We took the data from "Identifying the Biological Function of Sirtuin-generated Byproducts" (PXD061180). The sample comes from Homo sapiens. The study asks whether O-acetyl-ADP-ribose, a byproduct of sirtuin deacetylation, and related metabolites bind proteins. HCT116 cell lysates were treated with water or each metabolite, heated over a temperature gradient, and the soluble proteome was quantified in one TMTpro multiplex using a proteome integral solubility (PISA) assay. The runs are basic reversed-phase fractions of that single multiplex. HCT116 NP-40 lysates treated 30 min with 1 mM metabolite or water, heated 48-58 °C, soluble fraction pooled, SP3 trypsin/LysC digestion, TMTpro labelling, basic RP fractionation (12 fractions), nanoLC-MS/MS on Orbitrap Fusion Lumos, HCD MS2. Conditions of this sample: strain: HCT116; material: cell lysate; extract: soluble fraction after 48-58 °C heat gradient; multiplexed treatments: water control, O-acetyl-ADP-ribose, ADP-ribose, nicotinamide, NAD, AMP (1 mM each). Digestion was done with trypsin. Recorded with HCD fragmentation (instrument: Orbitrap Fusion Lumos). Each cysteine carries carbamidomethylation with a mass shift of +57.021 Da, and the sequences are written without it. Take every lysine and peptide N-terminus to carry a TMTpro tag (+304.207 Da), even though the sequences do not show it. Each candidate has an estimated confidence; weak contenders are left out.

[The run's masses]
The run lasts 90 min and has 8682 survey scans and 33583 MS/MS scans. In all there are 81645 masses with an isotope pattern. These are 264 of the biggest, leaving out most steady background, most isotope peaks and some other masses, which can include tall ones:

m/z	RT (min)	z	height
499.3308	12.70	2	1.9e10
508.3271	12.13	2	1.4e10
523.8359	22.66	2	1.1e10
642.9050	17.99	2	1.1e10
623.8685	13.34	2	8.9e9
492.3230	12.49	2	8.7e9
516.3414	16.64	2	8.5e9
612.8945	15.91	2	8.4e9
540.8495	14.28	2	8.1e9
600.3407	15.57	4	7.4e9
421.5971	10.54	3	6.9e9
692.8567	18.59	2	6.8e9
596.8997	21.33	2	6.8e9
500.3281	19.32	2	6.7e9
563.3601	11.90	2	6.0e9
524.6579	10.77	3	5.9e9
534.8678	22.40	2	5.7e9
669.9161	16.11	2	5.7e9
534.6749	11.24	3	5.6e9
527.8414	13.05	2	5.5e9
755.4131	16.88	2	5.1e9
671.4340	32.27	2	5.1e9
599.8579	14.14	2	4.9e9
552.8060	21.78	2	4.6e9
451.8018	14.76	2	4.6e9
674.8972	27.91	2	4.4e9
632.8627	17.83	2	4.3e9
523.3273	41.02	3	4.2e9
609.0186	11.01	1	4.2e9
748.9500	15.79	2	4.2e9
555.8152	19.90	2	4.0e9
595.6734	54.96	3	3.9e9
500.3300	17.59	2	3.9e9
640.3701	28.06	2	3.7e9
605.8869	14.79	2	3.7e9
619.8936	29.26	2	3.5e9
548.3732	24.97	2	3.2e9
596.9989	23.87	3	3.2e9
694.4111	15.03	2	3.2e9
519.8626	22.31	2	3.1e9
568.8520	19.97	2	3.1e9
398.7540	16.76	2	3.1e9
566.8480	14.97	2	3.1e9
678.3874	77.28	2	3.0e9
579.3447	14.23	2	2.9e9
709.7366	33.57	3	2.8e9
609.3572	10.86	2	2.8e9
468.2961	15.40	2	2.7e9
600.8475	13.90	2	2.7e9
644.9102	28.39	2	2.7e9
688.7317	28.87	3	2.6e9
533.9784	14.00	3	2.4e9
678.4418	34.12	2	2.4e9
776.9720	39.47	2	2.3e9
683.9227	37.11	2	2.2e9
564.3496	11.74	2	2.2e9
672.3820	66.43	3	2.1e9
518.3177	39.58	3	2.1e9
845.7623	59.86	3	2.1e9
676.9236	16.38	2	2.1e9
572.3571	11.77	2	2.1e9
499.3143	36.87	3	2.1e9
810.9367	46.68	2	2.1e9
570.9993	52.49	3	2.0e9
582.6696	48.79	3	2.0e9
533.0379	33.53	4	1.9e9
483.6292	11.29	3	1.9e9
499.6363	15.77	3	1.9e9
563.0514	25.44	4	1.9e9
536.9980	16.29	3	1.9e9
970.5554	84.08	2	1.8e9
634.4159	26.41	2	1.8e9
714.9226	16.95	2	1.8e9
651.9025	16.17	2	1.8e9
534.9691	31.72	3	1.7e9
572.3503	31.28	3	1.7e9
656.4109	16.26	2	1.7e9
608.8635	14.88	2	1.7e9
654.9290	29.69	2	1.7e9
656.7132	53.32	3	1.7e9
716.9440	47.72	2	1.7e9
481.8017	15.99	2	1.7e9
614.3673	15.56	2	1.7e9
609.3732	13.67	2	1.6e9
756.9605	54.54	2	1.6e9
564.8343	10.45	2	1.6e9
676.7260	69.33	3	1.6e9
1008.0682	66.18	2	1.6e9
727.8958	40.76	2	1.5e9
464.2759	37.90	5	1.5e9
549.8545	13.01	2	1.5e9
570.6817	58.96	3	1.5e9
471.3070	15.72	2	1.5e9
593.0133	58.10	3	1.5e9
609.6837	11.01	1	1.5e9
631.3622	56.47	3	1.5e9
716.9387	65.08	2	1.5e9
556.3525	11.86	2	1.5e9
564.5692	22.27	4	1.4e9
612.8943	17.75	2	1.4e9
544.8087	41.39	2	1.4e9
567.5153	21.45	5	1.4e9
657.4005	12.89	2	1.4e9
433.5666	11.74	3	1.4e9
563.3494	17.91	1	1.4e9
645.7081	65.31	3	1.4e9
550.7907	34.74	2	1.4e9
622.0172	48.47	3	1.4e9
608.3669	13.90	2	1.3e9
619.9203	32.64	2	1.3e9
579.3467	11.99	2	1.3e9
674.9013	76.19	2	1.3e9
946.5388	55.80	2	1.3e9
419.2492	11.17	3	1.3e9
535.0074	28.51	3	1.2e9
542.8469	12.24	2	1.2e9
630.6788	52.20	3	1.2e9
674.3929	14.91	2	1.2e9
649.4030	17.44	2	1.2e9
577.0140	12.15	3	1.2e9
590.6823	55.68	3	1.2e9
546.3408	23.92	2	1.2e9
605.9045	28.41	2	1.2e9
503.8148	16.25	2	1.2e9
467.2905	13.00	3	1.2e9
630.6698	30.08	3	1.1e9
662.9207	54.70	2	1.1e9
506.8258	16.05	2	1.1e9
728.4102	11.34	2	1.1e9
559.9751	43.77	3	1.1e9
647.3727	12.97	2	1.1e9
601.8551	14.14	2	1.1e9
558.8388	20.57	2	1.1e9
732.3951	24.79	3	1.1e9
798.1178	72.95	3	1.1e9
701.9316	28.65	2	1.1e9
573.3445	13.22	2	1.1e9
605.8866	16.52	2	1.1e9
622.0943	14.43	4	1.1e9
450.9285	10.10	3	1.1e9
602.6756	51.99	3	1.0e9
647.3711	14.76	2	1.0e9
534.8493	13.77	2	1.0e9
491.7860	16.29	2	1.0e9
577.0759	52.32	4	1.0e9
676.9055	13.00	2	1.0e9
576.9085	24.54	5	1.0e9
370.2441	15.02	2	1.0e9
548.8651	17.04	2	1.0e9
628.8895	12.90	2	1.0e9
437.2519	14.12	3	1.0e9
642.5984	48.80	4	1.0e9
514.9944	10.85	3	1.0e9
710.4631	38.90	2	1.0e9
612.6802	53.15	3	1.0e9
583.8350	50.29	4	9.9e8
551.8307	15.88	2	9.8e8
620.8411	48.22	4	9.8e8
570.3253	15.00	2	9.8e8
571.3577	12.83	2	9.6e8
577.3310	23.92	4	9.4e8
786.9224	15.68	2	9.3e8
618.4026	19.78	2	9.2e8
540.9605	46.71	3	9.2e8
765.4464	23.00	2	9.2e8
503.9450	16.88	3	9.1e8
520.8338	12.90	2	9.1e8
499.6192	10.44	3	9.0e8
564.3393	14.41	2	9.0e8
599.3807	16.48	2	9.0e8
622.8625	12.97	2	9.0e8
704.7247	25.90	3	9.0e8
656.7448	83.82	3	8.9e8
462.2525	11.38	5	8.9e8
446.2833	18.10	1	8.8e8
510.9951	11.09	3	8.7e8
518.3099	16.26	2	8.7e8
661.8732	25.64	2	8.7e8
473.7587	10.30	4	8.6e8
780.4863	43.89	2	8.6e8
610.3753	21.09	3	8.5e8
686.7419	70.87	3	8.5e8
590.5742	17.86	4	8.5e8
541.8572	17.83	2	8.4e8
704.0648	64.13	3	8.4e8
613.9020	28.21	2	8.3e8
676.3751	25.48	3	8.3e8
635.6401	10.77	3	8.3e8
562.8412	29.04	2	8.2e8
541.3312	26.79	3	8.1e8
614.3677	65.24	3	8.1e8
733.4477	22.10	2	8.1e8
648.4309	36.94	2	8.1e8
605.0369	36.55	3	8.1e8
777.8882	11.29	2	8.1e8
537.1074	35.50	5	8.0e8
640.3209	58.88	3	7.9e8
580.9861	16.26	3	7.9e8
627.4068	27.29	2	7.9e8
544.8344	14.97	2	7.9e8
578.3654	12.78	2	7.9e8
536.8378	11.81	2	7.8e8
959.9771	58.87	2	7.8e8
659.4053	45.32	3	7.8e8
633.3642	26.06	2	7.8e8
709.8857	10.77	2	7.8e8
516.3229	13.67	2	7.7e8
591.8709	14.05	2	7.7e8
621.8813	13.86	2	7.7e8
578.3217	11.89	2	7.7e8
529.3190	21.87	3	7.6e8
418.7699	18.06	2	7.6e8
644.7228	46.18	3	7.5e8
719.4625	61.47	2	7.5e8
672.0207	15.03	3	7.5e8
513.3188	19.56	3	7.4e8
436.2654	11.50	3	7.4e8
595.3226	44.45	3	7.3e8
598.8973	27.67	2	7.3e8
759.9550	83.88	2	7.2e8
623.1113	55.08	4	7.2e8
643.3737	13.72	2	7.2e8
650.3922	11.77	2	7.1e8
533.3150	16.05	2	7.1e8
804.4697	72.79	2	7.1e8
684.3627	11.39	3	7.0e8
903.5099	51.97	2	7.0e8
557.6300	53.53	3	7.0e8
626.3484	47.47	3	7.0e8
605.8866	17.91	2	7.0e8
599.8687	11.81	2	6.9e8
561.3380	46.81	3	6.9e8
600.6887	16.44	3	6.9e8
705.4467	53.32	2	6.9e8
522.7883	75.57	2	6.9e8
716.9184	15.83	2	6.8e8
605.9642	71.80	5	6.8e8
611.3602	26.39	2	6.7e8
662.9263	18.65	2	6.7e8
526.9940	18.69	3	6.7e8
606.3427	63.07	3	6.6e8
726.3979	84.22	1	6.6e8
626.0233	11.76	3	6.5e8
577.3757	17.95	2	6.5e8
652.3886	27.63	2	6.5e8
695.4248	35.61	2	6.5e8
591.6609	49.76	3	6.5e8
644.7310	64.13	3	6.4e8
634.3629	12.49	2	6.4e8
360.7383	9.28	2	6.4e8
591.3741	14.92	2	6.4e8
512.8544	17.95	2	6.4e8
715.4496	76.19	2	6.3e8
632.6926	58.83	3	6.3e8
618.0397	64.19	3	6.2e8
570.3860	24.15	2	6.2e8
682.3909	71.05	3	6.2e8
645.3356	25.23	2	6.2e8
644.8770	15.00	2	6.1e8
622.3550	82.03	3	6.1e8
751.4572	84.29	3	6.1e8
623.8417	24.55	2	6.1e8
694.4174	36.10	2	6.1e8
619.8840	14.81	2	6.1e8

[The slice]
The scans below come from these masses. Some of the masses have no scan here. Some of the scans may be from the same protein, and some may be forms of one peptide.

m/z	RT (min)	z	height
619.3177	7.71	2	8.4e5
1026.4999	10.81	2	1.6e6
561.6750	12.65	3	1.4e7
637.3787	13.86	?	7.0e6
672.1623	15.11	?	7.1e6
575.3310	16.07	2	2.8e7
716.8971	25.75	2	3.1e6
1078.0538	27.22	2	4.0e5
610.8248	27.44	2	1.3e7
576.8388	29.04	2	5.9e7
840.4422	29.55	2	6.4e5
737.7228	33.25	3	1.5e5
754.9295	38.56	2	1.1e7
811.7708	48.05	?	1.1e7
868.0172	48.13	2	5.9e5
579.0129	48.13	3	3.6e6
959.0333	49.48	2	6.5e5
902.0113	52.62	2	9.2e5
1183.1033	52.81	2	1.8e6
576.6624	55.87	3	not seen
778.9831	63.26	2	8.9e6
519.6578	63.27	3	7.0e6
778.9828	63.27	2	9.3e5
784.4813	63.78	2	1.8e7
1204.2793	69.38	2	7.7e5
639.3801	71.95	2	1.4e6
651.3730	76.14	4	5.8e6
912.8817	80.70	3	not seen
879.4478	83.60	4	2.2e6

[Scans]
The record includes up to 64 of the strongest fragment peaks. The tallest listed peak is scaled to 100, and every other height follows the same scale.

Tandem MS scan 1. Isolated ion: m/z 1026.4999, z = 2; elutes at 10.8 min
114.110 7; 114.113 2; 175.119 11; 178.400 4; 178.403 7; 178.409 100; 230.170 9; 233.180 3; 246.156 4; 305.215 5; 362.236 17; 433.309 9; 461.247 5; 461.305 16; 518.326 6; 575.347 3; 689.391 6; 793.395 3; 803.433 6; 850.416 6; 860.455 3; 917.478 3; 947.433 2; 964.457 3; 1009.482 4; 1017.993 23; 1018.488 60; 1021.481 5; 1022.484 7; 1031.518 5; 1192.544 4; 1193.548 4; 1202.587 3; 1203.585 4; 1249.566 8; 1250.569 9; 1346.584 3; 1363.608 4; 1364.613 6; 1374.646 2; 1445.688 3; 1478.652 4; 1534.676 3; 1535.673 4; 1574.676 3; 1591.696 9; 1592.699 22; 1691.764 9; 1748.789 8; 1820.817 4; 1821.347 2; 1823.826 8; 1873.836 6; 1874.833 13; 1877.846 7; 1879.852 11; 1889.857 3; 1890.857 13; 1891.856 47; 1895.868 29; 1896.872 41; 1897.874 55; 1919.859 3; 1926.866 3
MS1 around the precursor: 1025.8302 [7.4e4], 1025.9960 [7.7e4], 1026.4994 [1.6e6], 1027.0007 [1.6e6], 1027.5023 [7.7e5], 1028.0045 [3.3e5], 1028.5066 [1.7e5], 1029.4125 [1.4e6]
Ions assigned:
m/z 175.119: y1
m/z 246.156: y2
m/z 461.247: y4
m/z 793.395: y8
m/z 850.416: y9
m/z 964.457: y10
m/z 1021.481: y11
m/z 1192.544: y13
m/z 1249.566: y14
m/z 1363.608: y15
m/z 1534.676: y17
m/z 1591.696: y18
m/z 362.236: b1
m/z 461.305: b2
m/z 518.326: b3
m/z 575.347: b4
m/z 689.391: b5
m/z 803.433: b6
m/z 860.455: b7
m/z 917.478: b8
m/z 1031.518: b9
m/z 1202.587: b11
m/z 947.433: y10-NH3
m/z 1346.584: y15-NH3
m/z 1574.676: y18-NH3
m/z 433.309: a2
m/z 1017.993: p-NH3++
m/z 305.215: cleaved tag
m/z 1193.548: y13 isotope
m/z 1203.585: b11 isotope
m/z 1250.569: y14 isotope
m/z 1364.613: y15 isotope
m/z 1535.673: y17 isotope
Best candidate: GVGGNNGGNGNGGGAFSQAR
Assignment confidence: 0.99

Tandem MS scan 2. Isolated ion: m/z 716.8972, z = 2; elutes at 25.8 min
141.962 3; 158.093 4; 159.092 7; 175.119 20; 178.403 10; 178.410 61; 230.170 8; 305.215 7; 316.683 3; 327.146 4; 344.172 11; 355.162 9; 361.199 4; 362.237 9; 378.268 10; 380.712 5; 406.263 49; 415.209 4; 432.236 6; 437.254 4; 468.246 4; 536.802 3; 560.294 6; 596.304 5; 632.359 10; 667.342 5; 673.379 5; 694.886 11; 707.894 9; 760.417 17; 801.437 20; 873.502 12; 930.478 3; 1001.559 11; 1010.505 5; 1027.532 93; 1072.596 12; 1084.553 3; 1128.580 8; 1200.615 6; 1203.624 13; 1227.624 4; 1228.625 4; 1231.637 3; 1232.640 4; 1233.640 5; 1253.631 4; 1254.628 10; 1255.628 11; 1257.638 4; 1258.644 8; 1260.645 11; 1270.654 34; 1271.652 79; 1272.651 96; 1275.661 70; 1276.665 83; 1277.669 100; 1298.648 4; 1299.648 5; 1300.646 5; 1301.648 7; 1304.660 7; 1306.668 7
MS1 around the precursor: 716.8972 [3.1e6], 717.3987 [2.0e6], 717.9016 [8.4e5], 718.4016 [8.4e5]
Ions assigned:
m/z 175.119: y1
m/z 361.199: y2
m/z 432.236: y3
m/z 560.294: y4
m/z 673.379: y5
m/z 801.437: y6
m/z 930.478: y7
m/z 1027.532: y8
m/z 406.263: b1
m/z 632.359: b3
m/z 760.417: b4
m/z 873.502: b5
m/z 1001.559: b6
m/z 1072.596: b7
m/z 158.093: y1-NH3
m/z 344.172: y2-NH3
m/z 415.209: y3-NH3
m/z 1010.505: y8-NH3
m/z 378.268: a1
m/z 707.894: p-H2O++
m/z 355.162: internal PEQ
m/z 468.246: internal PEQL
m/z 596.304: internal PEQLQ
m/z 667.342: internal PEQLQA
m/z 159.092: W immonium
m/z 305.215: cleaved tag
Best candidate: TPEQLQAWR
Assignment confidence: 0.99

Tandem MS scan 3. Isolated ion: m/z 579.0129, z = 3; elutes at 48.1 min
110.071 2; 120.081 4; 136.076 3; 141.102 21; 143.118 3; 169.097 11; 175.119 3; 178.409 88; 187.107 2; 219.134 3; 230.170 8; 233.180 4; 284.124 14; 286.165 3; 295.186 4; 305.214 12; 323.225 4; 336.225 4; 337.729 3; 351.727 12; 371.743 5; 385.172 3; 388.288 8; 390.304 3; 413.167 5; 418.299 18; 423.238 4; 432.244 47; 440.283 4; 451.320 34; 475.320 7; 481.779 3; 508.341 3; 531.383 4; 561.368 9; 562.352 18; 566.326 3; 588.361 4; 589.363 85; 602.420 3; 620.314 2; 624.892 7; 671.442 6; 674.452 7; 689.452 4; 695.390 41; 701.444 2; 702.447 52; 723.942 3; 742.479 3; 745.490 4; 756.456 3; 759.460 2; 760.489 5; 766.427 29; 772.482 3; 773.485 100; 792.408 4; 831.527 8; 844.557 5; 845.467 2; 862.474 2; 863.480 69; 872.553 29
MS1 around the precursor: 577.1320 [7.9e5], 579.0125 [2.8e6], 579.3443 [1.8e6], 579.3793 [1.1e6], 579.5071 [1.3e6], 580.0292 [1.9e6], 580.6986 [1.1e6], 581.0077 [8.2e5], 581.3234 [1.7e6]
Ions assigned:
m/z 451.320: y1
m/z 695.390: y3
m/z 766.427: y4
m/z 863.480: y5
m/z 432.244: y5++
m/z 481.779: y6++
m/z 418.299: b1
m/z 475.320: b2
m/z 589.363: b3
m/z 702.447: b4
m/z 773.485: b5
m/z 872.553: b6
m/z 562.352: y2-H2O
m/z 845.467: y5-H2O
m/z 423.238: y5-H2O++
m/z 756.456: b5-NH3
m/z 390.304: a1
m/z 561.368: a3
m/z 674.452: a4
m/z 745.490: a5
m/z 844.557: a6
m/z 141.102: internal PA-CO
m/z 169.097: internal PA
m/z 284.124: internal PAD
m/z 413.167: internal PADE
m/z 305.214: cleaved tag
Best candidate: LGNLAVPADEK
Assignment confidence: 0.99

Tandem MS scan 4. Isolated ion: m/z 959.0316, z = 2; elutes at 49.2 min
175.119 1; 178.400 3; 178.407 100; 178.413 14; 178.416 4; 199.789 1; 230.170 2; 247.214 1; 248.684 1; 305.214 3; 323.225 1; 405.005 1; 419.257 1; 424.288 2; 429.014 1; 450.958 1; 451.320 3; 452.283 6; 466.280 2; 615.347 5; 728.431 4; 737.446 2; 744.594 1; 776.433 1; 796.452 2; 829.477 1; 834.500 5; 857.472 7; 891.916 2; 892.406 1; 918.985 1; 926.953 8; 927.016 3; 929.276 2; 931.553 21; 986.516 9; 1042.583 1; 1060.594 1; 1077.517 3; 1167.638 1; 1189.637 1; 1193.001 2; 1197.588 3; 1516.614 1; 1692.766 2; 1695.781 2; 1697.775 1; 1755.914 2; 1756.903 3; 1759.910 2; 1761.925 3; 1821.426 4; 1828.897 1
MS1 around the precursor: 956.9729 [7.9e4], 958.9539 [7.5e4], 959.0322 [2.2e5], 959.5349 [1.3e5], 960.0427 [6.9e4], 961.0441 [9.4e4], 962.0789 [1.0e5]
Ions assigned:
m/z 451.320: y1
m/z 737.446: y4
m/z 834.500: y5
m/z 931.553: y6
m/z 466.280: y6++
m/z 1060.594: y7
m/z 1189.637: y8
m/z 452.283: b1
m/z 615.347: b2
m/z 728.431: b3
m/z 857.472: b4
m/z 986.516: b5
m/z 1042.583: y7-H2O
m/z 424.288: a1
m/z 829.477: a4
m/z 305.214: cleaved tag
Best candidate: FYLEEPPGTQK
Assignment confidence: 0.99

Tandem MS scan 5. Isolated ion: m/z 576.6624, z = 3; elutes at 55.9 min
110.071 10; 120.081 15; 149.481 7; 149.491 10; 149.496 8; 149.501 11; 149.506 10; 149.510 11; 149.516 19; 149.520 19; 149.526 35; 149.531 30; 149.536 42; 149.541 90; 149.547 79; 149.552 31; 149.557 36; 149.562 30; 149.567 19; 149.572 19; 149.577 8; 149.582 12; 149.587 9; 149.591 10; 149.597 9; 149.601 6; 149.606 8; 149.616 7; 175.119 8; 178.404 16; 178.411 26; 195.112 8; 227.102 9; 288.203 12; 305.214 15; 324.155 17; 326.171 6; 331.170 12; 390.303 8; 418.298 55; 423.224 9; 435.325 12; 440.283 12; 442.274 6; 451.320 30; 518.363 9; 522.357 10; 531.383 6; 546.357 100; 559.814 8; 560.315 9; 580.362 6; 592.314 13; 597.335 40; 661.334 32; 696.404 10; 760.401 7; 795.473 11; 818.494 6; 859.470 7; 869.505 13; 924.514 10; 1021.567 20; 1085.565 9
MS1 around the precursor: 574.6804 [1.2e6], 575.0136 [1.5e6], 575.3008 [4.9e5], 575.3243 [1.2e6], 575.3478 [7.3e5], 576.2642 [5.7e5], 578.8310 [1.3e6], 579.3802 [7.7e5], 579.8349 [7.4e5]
Ions assigned:
m/z 175.119: y1
m/z 288.203: y2
m/z 661.334: y5
m/z 331.170: y5++
m/z 760.401: y6
m/z 859.470: y7
m/z 1085.565: y9
m/z 418.298: b1
m/z 546.357: b2
m/z 869.505: b5
m/z 597.335: y5-CH4SO
m/z 696.404: y6-CH4SO
m/z 795.473: y7-CH4SO
m/z 924.514: y8-CH4SO
m/z 1021.567: y9-CH4SO
m/z 390.303: a1
m/z 518.363: a2
m/z 324.155: internal PPE
m/z 326.171: internal PEV
m/z 423.224: internal PPEV
m/z 305.214: cleaved tag
Best candidate: LQPPEVVPM[Oxidation]ELR
Assignment confidence: 0.99

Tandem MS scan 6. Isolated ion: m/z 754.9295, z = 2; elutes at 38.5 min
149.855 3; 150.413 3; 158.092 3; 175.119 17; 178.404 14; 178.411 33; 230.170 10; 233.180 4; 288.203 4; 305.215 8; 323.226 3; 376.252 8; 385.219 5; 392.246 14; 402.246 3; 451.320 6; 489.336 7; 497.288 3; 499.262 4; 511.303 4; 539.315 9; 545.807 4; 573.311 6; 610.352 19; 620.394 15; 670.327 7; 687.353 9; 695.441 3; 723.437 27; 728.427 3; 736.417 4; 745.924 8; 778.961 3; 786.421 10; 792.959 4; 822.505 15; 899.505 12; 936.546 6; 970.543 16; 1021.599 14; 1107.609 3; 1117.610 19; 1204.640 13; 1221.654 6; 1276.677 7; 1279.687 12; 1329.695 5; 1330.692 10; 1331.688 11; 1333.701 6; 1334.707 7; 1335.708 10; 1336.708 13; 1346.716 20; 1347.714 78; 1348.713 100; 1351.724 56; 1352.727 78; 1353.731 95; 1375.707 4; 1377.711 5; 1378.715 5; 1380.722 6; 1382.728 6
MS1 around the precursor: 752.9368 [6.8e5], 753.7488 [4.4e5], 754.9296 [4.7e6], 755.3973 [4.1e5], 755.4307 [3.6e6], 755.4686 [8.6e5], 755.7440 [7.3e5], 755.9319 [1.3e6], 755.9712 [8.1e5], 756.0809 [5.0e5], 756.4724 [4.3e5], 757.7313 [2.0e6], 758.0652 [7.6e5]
Ions assigned:
m/z 175.119: y1
m/z 288.203: y2
m/z 402.246: y3
m/z 573.311: y5
m/z 687.353: y6
m/z 786.421: y7
m/z 899.505: y8
m/z 970.543: y9
m/z 1117.610: y10
m/z 392.246: b1
m/z 539.315: b2
m/z 610.352: b3
m/z 723.437: b4
m/z 822.505: b5
m/z 936.546: b6
m/z 1107.609: b8
m/z 1221.654: b9
m/z 158.092: y1-NH3
m/z 385.219: y3-NH3
m/z 499.262: y4-NH3
m/z 670.327: y6-NH3
m/z 695.441: a4
m/z 745.924: p-H2O++
m/z 305.215: cleaved tag
Best candidate: SFALVNGNNIR
Assignment confidence: 0.99

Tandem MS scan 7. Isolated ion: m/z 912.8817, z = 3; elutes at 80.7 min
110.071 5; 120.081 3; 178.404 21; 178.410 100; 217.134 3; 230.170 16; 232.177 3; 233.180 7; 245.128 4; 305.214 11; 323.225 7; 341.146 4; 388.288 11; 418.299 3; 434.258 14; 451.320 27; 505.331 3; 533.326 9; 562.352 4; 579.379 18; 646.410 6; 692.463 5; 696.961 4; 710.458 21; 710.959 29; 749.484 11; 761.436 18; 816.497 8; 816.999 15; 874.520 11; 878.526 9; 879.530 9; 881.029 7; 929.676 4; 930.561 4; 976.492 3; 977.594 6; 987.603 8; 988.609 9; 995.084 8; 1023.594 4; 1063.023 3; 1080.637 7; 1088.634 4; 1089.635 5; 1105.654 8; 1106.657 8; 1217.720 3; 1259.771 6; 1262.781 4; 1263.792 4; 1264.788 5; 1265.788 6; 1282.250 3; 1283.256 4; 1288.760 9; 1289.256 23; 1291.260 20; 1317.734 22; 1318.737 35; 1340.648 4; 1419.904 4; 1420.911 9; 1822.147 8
Ions assigned:
m/z 451.320: y1
m/z 579.379: y2
m/z 692.463: y3
m/z 749.484: y4
m/z 878.526: y5
m/z 977.594: y6
m/z 1105.654: y7
m/z 1317.734: y9
m/z 988.609: y12++
m/z 434.258: b1
m/z 533.326: b2
m/z 646.410: b3
m/z 761.436: b4
m/z 874.520: b5
m/z 987.603: b6
m/z 1419.904: b7
m/z 710.458: b7++
m/z 816.497: b9++
m/z 562.352: y2-NH3
m/z 1088.634: y7-NH3
m/z 505.331: a2
m/z 341.146: internal PDQ
m/z 305.214: cleaved tag
m/z 710.959: b7++ isotope
m/z 816.999: b9++ isotope
m/z 879.530: y5 isotope
m/z 1089.635: y7-NH3 isotope
m/z 1106.657: y7 isotope
m/z 1318.737: y9 isotope
Best candidate: EVIDLLKPDQVEGIQK
Assignment confidence: 0.99

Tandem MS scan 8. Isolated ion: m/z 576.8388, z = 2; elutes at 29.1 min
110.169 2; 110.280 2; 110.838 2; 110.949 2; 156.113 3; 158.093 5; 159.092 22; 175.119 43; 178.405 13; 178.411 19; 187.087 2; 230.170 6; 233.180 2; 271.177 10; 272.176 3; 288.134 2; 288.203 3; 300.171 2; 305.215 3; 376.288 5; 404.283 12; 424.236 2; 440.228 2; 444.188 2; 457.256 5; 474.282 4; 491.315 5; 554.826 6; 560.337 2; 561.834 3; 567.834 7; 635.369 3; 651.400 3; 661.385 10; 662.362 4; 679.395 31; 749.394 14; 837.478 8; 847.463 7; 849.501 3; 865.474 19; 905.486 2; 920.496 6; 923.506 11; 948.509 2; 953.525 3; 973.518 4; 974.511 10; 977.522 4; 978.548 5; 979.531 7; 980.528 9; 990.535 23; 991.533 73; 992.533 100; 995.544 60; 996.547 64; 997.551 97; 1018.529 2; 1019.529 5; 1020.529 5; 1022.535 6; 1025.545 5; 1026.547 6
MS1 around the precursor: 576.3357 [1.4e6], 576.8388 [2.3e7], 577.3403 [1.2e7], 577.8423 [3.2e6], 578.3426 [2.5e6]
Ions assigned:
m/z 175.119: y1
m/z 288.203: y2
m/z 474.282: y3
m/z 662.362: y5
m/z 749.394: y6
m/z 404.283: b1
m/z 491.315: b2
m/z 679.395: b4
m/z 865.474: b5
m/z 158.093: y1-NH3
m/z 271.177: y2-NH3
m/z 457.256: y3-NH3
m/z 560.337: b3-H2O
m/z 661.385: b4-H2O
m/z 847.463: b5-H2O
m/z 376.288: a1
m/z 651.400: a4
m/z 837.478: a5
m/z 567.834: p-H2O++
m/z 159.092: W immonium
m/z 305.215: cleaved tag
Best candidate: VSSTWLR
Assignment confidence: 0.98

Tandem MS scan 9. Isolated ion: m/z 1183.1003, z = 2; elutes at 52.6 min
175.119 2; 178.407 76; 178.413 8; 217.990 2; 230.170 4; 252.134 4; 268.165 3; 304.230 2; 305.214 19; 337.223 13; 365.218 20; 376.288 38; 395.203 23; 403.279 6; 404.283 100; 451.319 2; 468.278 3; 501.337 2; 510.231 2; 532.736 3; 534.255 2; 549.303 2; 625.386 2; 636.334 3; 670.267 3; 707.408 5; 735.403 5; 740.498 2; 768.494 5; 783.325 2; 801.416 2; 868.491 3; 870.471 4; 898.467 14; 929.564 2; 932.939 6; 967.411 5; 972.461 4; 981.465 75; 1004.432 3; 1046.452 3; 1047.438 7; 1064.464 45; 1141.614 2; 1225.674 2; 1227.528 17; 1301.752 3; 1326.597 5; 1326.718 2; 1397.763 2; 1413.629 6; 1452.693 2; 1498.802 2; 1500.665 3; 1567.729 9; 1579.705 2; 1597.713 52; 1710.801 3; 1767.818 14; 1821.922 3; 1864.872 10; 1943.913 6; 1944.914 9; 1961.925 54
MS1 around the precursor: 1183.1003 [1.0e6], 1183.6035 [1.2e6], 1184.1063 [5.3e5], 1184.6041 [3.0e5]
Ions assigned:
m/z 175.119: y1
m/z 395.203: y3
m/z 510.231: y4
m/z 783.325: y7
m/z 967.411: y9
m/z 1064.464: y10
m/z 532.736: y10++
m/z 1227.528: y11
m/z 1326.597: y12
m/z 1413.629: y13
m/z 1500.665: y14
m/z 1597.713: y15
m/z 1710.801: y16
m/z 1767.818: y17
m/z 1864.872: y18
m/z 932.939: y18++
m/z 1961.925: y19
m/z 981.465: y19++
m/z 404.283: b1
m/z 501.337: b2
m/z 768.494: b5
m/z 1301.752: b10
m/z 1046.452: y10-H2O
m/z 1047.438: y10-NH3
m/z 1579.705: y15-H2O
m/z 1943.913: y19-H2O
m/z 1944.914: y19-NH3
m/z 972.461: y19-H2O++
m/z 376.288: a1
m/z 740.498: a5
m/z 252.134: internal PPG
m/z 268.165: internal PGL
m/z 365.218: internal PPGL
m/z 534.255: internal PSSVY
m/z 549.303: internal PPGLPS
m/z 305.214: cleaved tag
Best candidate: VPPGLPSSVYPPSSGEDYGR
Assignment confidence: 0.99

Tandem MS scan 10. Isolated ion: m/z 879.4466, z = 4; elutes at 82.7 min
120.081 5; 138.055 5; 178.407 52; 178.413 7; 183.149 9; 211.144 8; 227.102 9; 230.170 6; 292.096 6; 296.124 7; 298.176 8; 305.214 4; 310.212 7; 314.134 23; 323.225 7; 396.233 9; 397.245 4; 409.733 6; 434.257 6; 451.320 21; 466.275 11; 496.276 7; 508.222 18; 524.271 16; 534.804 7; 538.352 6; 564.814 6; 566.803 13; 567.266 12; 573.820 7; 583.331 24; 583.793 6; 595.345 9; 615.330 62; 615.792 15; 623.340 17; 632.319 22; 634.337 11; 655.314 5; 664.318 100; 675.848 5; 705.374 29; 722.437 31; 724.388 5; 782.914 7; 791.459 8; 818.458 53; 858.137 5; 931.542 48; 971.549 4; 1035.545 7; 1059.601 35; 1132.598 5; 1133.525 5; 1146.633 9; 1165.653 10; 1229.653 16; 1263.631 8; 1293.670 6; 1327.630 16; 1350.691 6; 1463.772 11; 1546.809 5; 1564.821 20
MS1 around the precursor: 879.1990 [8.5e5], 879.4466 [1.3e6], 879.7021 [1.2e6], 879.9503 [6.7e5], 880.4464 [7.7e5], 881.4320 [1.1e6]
Ions assigned: no assignments
Best candidate: unidentified

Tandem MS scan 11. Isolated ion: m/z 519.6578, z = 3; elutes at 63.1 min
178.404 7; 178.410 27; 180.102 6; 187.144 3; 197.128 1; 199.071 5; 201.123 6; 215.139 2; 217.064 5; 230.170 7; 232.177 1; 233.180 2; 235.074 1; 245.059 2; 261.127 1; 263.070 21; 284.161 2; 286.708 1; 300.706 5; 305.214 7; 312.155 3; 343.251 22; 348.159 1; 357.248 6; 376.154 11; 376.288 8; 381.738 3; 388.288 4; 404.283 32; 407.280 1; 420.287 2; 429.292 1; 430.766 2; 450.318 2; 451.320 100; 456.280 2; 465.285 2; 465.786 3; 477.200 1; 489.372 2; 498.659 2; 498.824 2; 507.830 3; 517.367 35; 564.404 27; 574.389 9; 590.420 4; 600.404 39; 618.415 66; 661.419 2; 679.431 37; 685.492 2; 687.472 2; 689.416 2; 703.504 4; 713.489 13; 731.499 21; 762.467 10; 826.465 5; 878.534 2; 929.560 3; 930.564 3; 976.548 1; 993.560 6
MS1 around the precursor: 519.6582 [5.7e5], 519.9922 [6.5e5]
Ions assigned:
m/z 451.320: y1
m/z 564.404: y2
m/z 679.431: y3
m/z 826.465: y4
m/z 404.283: b1
m/z 517.367: b2
m/z 618.415: b3
m/z 731.499: b4
m/z 878.534: b5
m/z 993.560: b6
m/z 661.419: y3-H2O
m/z 762.467: y4-CH4SO
m/z 600.404: b3-H2O
m/z 713.489: b4-H2O
m/z 929.560: b6-CH4SO
m/z 376.288: a1
m/z 489.372: a2
m/z 590.420: a3
m/z 703.504: a4
m/z 187.144: internal LT-CO
m/z 197.128: internal LT-H2O
m/z 215.139: internal LT
m/z 235.074: internal M[Oxidation]D-CO
m/z 261.127: internal IM[Oxidation]
m/z 263.070: internal M[Oxidation]D
m/z 376.154: internal IM[Oxidation]D
m/z 477.200: internal TIM[Oxidation]D
m/z 305.214: cleaved tag
m/z 930.564: b6-CH4SO isotope
Best candidate: VLTIM[Oxidation]DIK
Assignment confidence: 0.99

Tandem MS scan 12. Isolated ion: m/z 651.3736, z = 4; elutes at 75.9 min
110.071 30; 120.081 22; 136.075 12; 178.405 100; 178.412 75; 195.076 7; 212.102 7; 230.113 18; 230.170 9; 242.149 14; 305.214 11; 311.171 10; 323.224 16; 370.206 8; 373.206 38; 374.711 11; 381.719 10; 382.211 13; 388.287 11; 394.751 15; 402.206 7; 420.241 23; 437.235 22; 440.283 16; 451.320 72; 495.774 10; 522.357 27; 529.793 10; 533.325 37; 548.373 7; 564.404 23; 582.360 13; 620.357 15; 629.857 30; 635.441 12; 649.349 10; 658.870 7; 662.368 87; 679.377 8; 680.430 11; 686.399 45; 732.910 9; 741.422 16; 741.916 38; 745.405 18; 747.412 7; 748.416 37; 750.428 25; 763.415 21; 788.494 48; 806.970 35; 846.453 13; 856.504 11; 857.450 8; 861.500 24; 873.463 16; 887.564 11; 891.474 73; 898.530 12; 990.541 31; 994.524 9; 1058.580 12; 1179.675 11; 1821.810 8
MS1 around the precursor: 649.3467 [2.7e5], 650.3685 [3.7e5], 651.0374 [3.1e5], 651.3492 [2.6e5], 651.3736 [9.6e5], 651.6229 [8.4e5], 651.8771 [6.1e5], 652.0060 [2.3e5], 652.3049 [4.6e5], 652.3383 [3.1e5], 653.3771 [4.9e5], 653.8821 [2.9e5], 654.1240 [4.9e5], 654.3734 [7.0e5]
Ions assigned:
m/z 451.320: y1
m/z 564.404: y2
m/z 788.494: y4
m/z 394.751: y4++
m/z 887.564: y5
m/z 629.857: y8++
m/z 686.399: y9++
m/z 750.428: y10++
m/z 806.970: y11++
m/z 856.504: y12++
m/z 420.241: b1
m/z 533.325: b2
m/z 662.368: b3
m/z 763.415: b4
m/z 891.474: b5
m/z 990.541: b6
m/z 741.422: y10-H2O++
m/z 741.916: y10-NH3++
m/z 745.405: b4-H2O
m/z 873.463: b5-H2O
m/z 212.102: internal TQ-H2O
m/z 230.113: internal TQ
m/z 242.149: internal IQ
m/z 110.071: H immonium
m/z 305.214: cleaved tag
Best candidate: DLETQVIQLNEQVHSLK
Assignment confidence: 0.99

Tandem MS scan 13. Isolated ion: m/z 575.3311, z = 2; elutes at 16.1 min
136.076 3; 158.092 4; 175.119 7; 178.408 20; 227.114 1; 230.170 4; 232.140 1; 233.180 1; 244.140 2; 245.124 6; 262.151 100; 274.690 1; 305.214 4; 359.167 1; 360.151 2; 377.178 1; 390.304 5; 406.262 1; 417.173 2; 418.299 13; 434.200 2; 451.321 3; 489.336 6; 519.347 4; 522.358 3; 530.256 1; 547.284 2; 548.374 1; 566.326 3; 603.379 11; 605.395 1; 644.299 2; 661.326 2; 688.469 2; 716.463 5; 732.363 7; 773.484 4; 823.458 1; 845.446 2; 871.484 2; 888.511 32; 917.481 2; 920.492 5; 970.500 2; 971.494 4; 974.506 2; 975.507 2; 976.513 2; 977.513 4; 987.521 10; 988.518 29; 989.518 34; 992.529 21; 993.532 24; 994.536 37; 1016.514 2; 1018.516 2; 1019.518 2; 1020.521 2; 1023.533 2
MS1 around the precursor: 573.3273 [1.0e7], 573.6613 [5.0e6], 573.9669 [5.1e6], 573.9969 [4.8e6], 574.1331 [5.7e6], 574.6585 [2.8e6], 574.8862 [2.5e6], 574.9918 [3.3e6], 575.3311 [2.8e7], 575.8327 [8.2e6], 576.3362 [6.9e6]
Ions assigned:
m/z 175.119: y1
m/z 262.151: y2
m/z 377.178: y3
m/z 434.200: y4
m/z 547.284: y5
m/z 661.326: y6
m/z 732.363: y7
m/z 418.299: b1
m/z 489.336: b2
m/z 603.379: b3
m/z 716.463: b4
m/z 773.484: b5
m/z 888.511: b6
m/z 158.092: y1-NH3
m/z 244.140: y2-H2O
m/z 245.124: y2-NH3
m/z 359.167: y3-H2O
m/z 360.151: y3-NH3
m/z 417.173: y4-NH3
m/z 530.256: y5-NH3
m/z 644.299: y6-NH3
m/z 871.484: b6-NH3
m/z 390.304: a1
m/z 688.469: a4
m/z 566.326: p-H2O++
m/z 305.214: cleaved tag
Best candidate: IANLGDSR
Assignment confidence: 0.99

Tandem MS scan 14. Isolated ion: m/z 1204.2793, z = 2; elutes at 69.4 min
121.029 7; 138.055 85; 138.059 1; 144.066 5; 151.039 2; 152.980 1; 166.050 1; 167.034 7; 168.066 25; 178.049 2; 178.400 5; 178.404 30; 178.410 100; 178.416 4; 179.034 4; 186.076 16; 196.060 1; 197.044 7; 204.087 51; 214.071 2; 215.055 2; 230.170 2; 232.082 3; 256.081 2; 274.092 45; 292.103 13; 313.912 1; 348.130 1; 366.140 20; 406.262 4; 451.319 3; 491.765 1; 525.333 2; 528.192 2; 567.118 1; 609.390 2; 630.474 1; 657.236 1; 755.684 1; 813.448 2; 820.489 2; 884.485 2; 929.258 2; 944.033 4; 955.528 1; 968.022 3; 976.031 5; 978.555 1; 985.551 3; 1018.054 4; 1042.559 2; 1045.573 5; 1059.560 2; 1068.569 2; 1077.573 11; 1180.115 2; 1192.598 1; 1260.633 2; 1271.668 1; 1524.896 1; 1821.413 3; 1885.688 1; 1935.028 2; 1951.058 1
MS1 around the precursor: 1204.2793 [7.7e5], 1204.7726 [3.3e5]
Ions assigned: no assignments
Best candidate: no confident match

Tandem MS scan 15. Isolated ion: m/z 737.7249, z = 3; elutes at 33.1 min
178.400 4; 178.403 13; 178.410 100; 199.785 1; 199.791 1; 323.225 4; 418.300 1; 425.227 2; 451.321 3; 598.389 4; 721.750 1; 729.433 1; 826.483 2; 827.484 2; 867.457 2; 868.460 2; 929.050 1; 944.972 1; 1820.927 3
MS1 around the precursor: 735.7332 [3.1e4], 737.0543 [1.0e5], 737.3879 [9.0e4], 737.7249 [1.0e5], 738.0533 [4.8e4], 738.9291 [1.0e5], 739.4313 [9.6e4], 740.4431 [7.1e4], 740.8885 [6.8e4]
Ions assigned:
m/z 451.321: y1
m/z 598.389: y2
m/z 729.433: y3
m/z 826.483: y4
m/z 867.457: b5
m/z 827.484: y4 isotope
m/z 868.460: b5 isotope
Best candidate: VQM[Oxidation]TSPSSTGSPMFK isolated at M+2
Assignment confidence: 0.90

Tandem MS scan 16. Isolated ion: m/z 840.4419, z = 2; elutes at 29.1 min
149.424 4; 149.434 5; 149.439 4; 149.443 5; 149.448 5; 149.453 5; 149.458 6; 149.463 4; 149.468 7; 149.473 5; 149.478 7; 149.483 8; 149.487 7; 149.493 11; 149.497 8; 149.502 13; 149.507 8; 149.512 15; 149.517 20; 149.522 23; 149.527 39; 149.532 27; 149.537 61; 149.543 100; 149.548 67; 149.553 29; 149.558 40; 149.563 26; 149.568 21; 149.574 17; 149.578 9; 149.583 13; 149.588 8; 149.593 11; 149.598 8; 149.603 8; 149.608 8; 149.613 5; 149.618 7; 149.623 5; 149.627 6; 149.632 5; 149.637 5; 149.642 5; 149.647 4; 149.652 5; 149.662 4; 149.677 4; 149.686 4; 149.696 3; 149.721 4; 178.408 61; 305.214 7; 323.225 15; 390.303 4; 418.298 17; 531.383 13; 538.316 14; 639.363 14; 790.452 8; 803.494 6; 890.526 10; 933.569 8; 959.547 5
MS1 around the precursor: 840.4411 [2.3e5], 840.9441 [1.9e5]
Ions assigned: no assignments
Best candidate: none found

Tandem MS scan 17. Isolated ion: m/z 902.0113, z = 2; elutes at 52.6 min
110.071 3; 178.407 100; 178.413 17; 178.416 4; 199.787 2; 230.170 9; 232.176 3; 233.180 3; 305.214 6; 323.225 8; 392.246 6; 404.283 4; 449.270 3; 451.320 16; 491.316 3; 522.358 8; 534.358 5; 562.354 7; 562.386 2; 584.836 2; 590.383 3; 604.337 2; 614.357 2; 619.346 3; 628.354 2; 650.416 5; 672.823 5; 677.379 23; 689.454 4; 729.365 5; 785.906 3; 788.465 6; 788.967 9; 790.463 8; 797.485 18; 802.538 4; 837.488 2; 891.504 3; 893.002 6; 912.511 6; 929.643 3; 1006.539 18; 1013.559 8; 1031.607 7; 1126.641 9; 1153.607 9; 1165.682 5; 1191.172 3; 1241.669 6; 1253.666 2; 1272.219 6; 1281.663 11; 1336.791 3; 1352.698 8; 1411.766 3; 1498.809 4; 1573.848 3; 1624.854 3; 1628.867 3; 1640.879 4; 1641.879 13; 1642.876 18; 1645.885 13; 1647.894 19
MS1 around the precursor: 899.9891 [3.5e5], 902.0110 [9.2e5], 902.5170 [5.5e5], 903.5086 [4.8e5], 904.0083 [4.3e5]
Ions assigned:
m/z 451.320: y1
m/z 522.358: y2
m/z 650.416: y3
m/z 797.485: y4
m/z 912.511: y5
m/z 1013.559: y6
m/z 1126.641: y7
m/z 1241.669: y8
m/z 1411.766: y10
m/z 392.246: b1
m/z 449.270: b2
m/z 562.354: b3
m/z 677.379: b4
m/z 790.463: b5
m/z 891.504: b6
m/z 1006.539: b7
m/z 1153.607: b8
m/z 1281.663: b9
m/z 1352.698: b10
m/z 534.358: a3
m/z 1253.666: a9
m/z 893.002: p-H2O++
m/z 305.214: cleaved tag
Best candidate: SGIDITDFQAK
Assignment confidence: 0.99

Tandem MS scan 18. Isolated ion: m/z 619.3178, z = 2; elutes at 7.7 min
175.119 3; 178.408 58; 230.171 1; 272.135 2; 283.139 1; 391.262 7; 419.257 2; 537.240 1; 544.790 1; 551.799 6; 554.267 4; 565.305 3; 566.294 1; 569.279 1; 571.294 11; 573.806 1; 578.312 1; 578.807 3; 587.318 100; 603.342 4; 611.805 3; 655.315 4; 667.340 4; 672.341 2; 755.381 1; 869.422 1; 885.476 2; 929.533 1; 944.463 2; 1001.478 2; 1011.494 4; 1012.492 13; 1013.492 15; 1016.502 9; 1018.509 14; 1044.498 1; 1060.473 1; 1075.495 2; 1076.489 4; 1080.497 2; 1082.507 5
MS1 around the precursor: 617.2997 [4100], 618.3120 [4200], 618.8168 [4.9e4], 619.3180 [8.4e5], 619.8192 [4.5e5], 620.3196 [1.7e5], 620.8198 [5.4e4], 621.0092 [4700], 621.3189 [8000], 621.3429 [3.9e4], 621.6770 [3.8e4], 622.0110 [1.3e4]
Ions assigned:
m/z 175.119: y1
m/z 571.294: y5
m/z 672.341: y6
m/z 419.257: b1
m/z 566.294: b2
m/z 667.340: b3
m/z 272.135: y2-NH3
m/z 554.267: y5-NH3
m/z 655.315: y6-NH3
m/z 755.381: y7-CH4SO
m/z 603.342: b3-CH4SO
m/z 885.476: b6-CH4SO
m/z 391.262: a1
m/z 587.318: p-CH4SO++
Best candidate: NM[Oxidation]TPGQNR
Assignment confidence: 0.60
Lower-ranked matches: none of these, 0.40

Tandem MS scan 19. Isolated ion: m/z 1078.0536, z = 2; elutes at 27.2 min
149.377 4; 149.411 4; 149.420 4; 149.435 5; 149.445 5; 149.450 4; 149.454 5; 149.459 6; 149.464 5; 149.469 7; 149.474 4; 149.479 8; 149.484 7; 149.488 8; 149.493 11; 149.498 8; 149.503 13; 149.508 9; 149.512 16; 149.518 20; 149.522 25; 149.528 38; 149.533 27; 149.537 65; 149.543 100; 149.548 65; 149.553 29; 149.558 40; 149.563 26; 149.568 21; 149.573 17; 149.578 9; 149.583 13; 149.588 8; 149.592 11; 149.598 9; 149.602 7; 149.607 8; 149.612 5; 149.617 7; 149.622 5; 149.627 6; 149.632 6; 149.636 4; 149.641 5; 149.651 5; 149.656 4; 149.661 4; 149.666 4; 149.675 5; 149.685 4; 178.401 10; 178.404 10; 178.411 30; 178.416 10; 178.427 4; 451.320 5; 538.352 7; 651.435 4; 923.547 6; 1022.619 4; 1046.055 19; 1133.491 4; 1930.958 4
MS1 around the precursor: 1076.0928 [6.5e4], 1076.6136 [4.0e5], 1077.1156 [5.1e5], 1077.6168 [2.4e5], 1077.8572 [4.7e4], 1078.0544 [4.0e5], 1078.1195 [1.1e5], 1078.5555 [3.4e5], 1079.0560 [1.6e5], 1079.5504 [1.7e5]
Ions assigned:
m/z 451.320: y1
m/z 538.352: y2
m/z 651.435: y3
m/z 923.547: y6
m/z 1022.619: y7
m/z 1133.491: b6
m/z 1046.055: p-CH4SO++
Best candidate: CYTM[Oxidation]QEVNSALSK
Assignment confidence: 0.90

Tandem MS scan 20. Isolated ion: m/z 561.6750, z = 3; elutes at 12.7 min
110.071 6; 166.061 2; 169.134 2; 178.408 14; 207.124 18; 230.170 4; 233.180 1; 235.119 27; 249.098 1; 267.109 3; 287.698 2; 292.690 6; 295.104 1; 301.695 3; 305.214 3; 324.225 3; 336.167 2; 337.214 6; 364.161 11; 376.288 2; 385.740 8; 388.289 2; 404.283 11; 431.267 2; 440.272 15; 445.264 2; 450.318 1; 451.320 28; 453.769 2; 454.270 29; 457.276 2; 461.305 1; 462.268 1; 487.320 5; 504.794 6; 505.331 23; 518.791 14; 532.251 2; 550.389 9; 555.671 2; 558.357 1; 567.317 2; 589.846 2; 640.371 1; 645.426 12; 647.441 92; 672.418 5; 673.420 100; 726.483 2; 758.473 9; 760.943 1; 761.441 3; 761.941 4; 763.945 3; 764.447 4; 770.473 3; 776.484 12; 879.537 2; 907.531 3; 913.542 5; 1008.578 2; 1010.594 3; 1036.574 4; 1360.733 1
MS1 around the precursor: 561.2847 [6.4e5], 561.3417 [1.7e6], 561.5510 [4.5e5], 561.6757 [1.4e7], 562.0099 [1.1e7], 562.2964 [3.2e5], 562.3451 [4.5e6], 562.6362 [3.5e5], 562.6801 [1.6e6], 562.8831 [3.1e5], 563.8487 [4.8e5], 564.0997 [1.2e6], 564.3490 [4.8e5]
Ions assigned:
m/z 451.320: y1
m/z 550.389: y2
m/z 647.441: y3
m/z 324.225: y3++
m/z 589.846: y7++
m/z 505.331: b2
m/z 1036.574: b6
m/z 518.791: b6++
m/z 567.317: b7++
m/z 487.320: b2-H2O
m/z 1008.578: a6
m/z 555.671: p-H2O+++
m/z 532.251: internal RLM[Oxidation]D
m/z 305.214: cleaved tag
Best candidate: LSRLM[Oxidation]DPVK
Assignment confidence: 0.30
Lower-ranked matches: none of these, 0.70

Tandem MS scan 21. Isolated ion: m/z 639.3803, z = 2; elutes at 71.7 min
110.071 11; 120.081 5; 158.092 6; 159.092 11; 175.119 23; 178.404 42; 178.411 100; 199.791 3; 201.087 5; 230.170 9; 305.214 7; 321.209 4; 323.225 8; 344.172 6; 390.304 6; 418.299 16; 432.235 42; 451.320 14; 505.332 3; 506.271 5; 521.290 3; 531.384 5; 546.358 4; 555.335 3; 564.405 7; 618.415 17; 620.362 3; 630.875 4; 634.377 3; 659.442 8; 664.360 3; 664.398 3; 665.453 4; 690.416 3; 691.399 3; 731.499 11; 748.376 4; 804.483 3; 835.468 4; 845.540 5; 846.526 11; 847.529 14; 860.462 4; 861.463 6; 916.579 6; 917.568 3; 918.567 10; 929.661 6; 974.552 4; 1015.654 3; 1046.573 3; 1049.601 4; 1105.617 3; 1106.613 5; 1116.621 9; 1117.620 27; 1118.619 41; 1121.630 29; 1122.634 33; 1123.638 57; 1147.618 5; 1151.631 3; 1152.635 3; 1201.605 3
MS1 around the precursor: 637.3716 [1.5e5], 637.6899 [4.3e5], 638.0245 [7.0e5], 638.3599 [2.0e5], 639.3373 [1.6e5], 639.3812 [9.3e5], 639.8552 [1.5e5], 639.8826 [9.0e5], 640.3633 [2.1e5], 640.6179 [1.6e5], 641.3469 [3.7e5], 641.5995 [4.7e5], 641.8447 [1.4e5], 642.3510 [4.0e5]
Ions assigned:
m/z 175.119: y1
m/z 432.235: y3
m/z 860.462: y7
m/z 418.299: b1
m/z 531.384: b2
m/z 618.415: b3
m/z 731.499: b4
m/z 846.526: b5
m/z 917.568: b6
m/z 158.092: y1-NH3
m/z 344.172: y2-NH3
m/z 390.304: a1
m/z 159.092: W immonium
m/z 305.214: cleaved tag
Best candidate: IISLDAWR
Assignment confidence: 0.98

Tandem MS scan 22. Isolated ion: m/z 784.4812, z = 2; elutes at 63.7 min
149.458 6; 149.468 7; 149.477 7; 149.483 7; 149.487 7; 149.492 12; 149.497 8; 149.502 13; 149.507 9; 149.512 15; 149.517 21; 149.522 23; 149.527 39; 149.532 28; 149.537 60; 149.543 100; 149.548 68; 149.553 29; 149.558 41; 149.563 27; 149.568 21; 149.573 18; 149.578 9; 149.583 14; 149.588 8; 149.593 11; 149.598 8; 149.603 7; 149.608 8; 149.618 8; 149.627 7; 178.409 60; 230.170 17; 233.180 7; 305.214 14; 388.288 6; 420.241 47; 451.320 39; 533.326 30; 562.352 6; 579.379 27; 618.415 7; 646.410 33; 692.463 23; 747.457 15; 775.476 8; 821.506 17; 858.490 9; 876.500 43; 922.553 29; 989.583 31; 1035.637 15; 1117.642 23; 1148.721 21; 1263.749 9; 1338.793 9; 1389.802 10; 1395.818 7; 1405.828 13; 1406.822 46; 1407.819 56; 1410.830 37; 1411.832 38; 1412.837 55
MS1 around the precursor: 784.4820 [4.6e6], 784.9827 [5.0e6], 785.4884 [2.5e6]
Ions assigned:
m/z 451.320: y1
m/z 579.379: y2
m/z 692.463: y3
m/z 821.506: y4
m/z 922.553: y5
m/z 1035.637: y6
m/z 1148.721: y7
m/z 420.241: b1
m/z 533.326: b2
m/z 646.410: b3
m/z 747.457: b4
m/z 876.500: b5
m/z 989.583: b6
m/z 1117.642: b7
m/z 562.352: y2-NH3
m/z 858.490: b5-H2O
m/z 618.415: a3
m/z 775.476: p-H2O++
m/z 305.214: cleaved tag
Best candidate: DLLTELQK
Assignment confidence: 0.99

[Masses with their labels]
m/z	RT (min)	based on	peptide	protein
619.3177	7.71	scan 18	NM[Oxidation]TPGQNR (uncertain)	NUP153, if the peptide is right
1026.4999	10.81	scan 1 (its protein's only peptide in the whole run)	GVGGNNGGNGNGGGAFSQAR	SP1 (rests on one peptide)
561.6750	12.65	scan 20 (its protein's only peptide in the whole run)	LSRLM[Oxidation]DPVK (only a guess)	DMXL2, if the peptide is right (rests on one peptide)
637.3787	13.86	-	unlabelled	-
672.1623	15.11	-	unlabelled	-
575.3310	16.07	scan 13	IANLGDSR	ILKAP
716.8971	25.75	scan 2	TPEQLQAWR	SF3B1
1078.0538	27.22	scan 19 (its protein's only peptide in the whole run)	CYTM[Oxidation]QEVNSALSK	INTS9 (rests on one peptide)
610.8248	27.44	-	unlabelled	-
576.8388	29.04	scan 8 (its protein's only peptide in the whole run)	VSSTWLR	CXorf38 (rests on one peptide)
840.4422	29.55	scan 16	unlabelled	-
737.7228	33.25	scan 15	VQM[Oxidation]TSPSSTGSPMFK isolated at M+2	NUP153
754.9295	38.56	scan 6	SFALVNGNNIR	AP1G1
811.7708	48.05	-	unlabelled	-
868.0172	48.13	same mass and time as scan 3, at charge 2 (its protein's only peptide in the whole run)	LGNLAVPADEK	ALS2 (rests on one peptide)
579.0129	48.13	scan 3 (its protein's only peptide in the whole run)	LGNLAVPADEK	ALS2 (rests on one peptide)
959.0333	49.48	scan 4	FYLEEPPGTQK	XRN1
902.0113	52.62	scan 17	SGIDITDFQAK	NUP153
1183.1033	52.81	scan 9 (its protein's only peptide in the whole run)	VPPGLPSSVYPPSSGEDYGR	TCF3 (rests on one peptide)
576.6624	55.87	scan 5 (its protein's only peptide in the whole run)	LQPPEVVPM[Oxidation]ELR	TRIM11 (rests on one peptide)
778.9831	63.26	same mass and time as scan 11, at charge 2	VLTIM[Oxidation]DIK	AP1G1
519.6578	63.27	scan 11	VLTIM[Oxidation]DIK	AP1G1
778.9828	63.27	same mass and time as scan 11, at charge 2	VLTIM[Oxidation]DIK	AP1G1
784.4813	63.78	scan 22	DLLTELQK	KTN1
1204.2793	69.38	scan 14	unlabelled	-
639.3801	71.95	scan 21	IISLDAWR	XRN1
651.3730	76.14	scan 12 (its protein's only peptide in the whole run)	DLETQVIQLNEQVHSLK	MAPRE2 (rests on one peptide)
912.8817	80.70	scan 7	EVIDLLKPDQVEGIQK	KTN1
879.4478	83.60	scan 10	unlabelled	-

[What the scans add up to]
- Scans 4 and 21: 2 peptides of 5'-3' exoribonuclease 1 (XRN1, Q8IZH2). These scans cover residues 631-638 and 737-747 of its 1706 residues.
- Scans 6 and 11: 2 peptides of AP-1 complex subunit gamma-1 (AP1G1, O43747). These scans cover residues 293-300 and 369-379 of its 822 residues.
- Scans 7 and 22: 2 peptides of Kinectin (KTN1, Q86UP2). These scans cover residues 250-265 and 1232-1239 of its 1357 residues.
- Scans 15 and 17: 2 peptides of Nuclear pore complex protein Nup153 (NUP153, P49790). These scans cover residues 343-353 and 512-526 of its 1475 residues. Scan 18 may belong here too.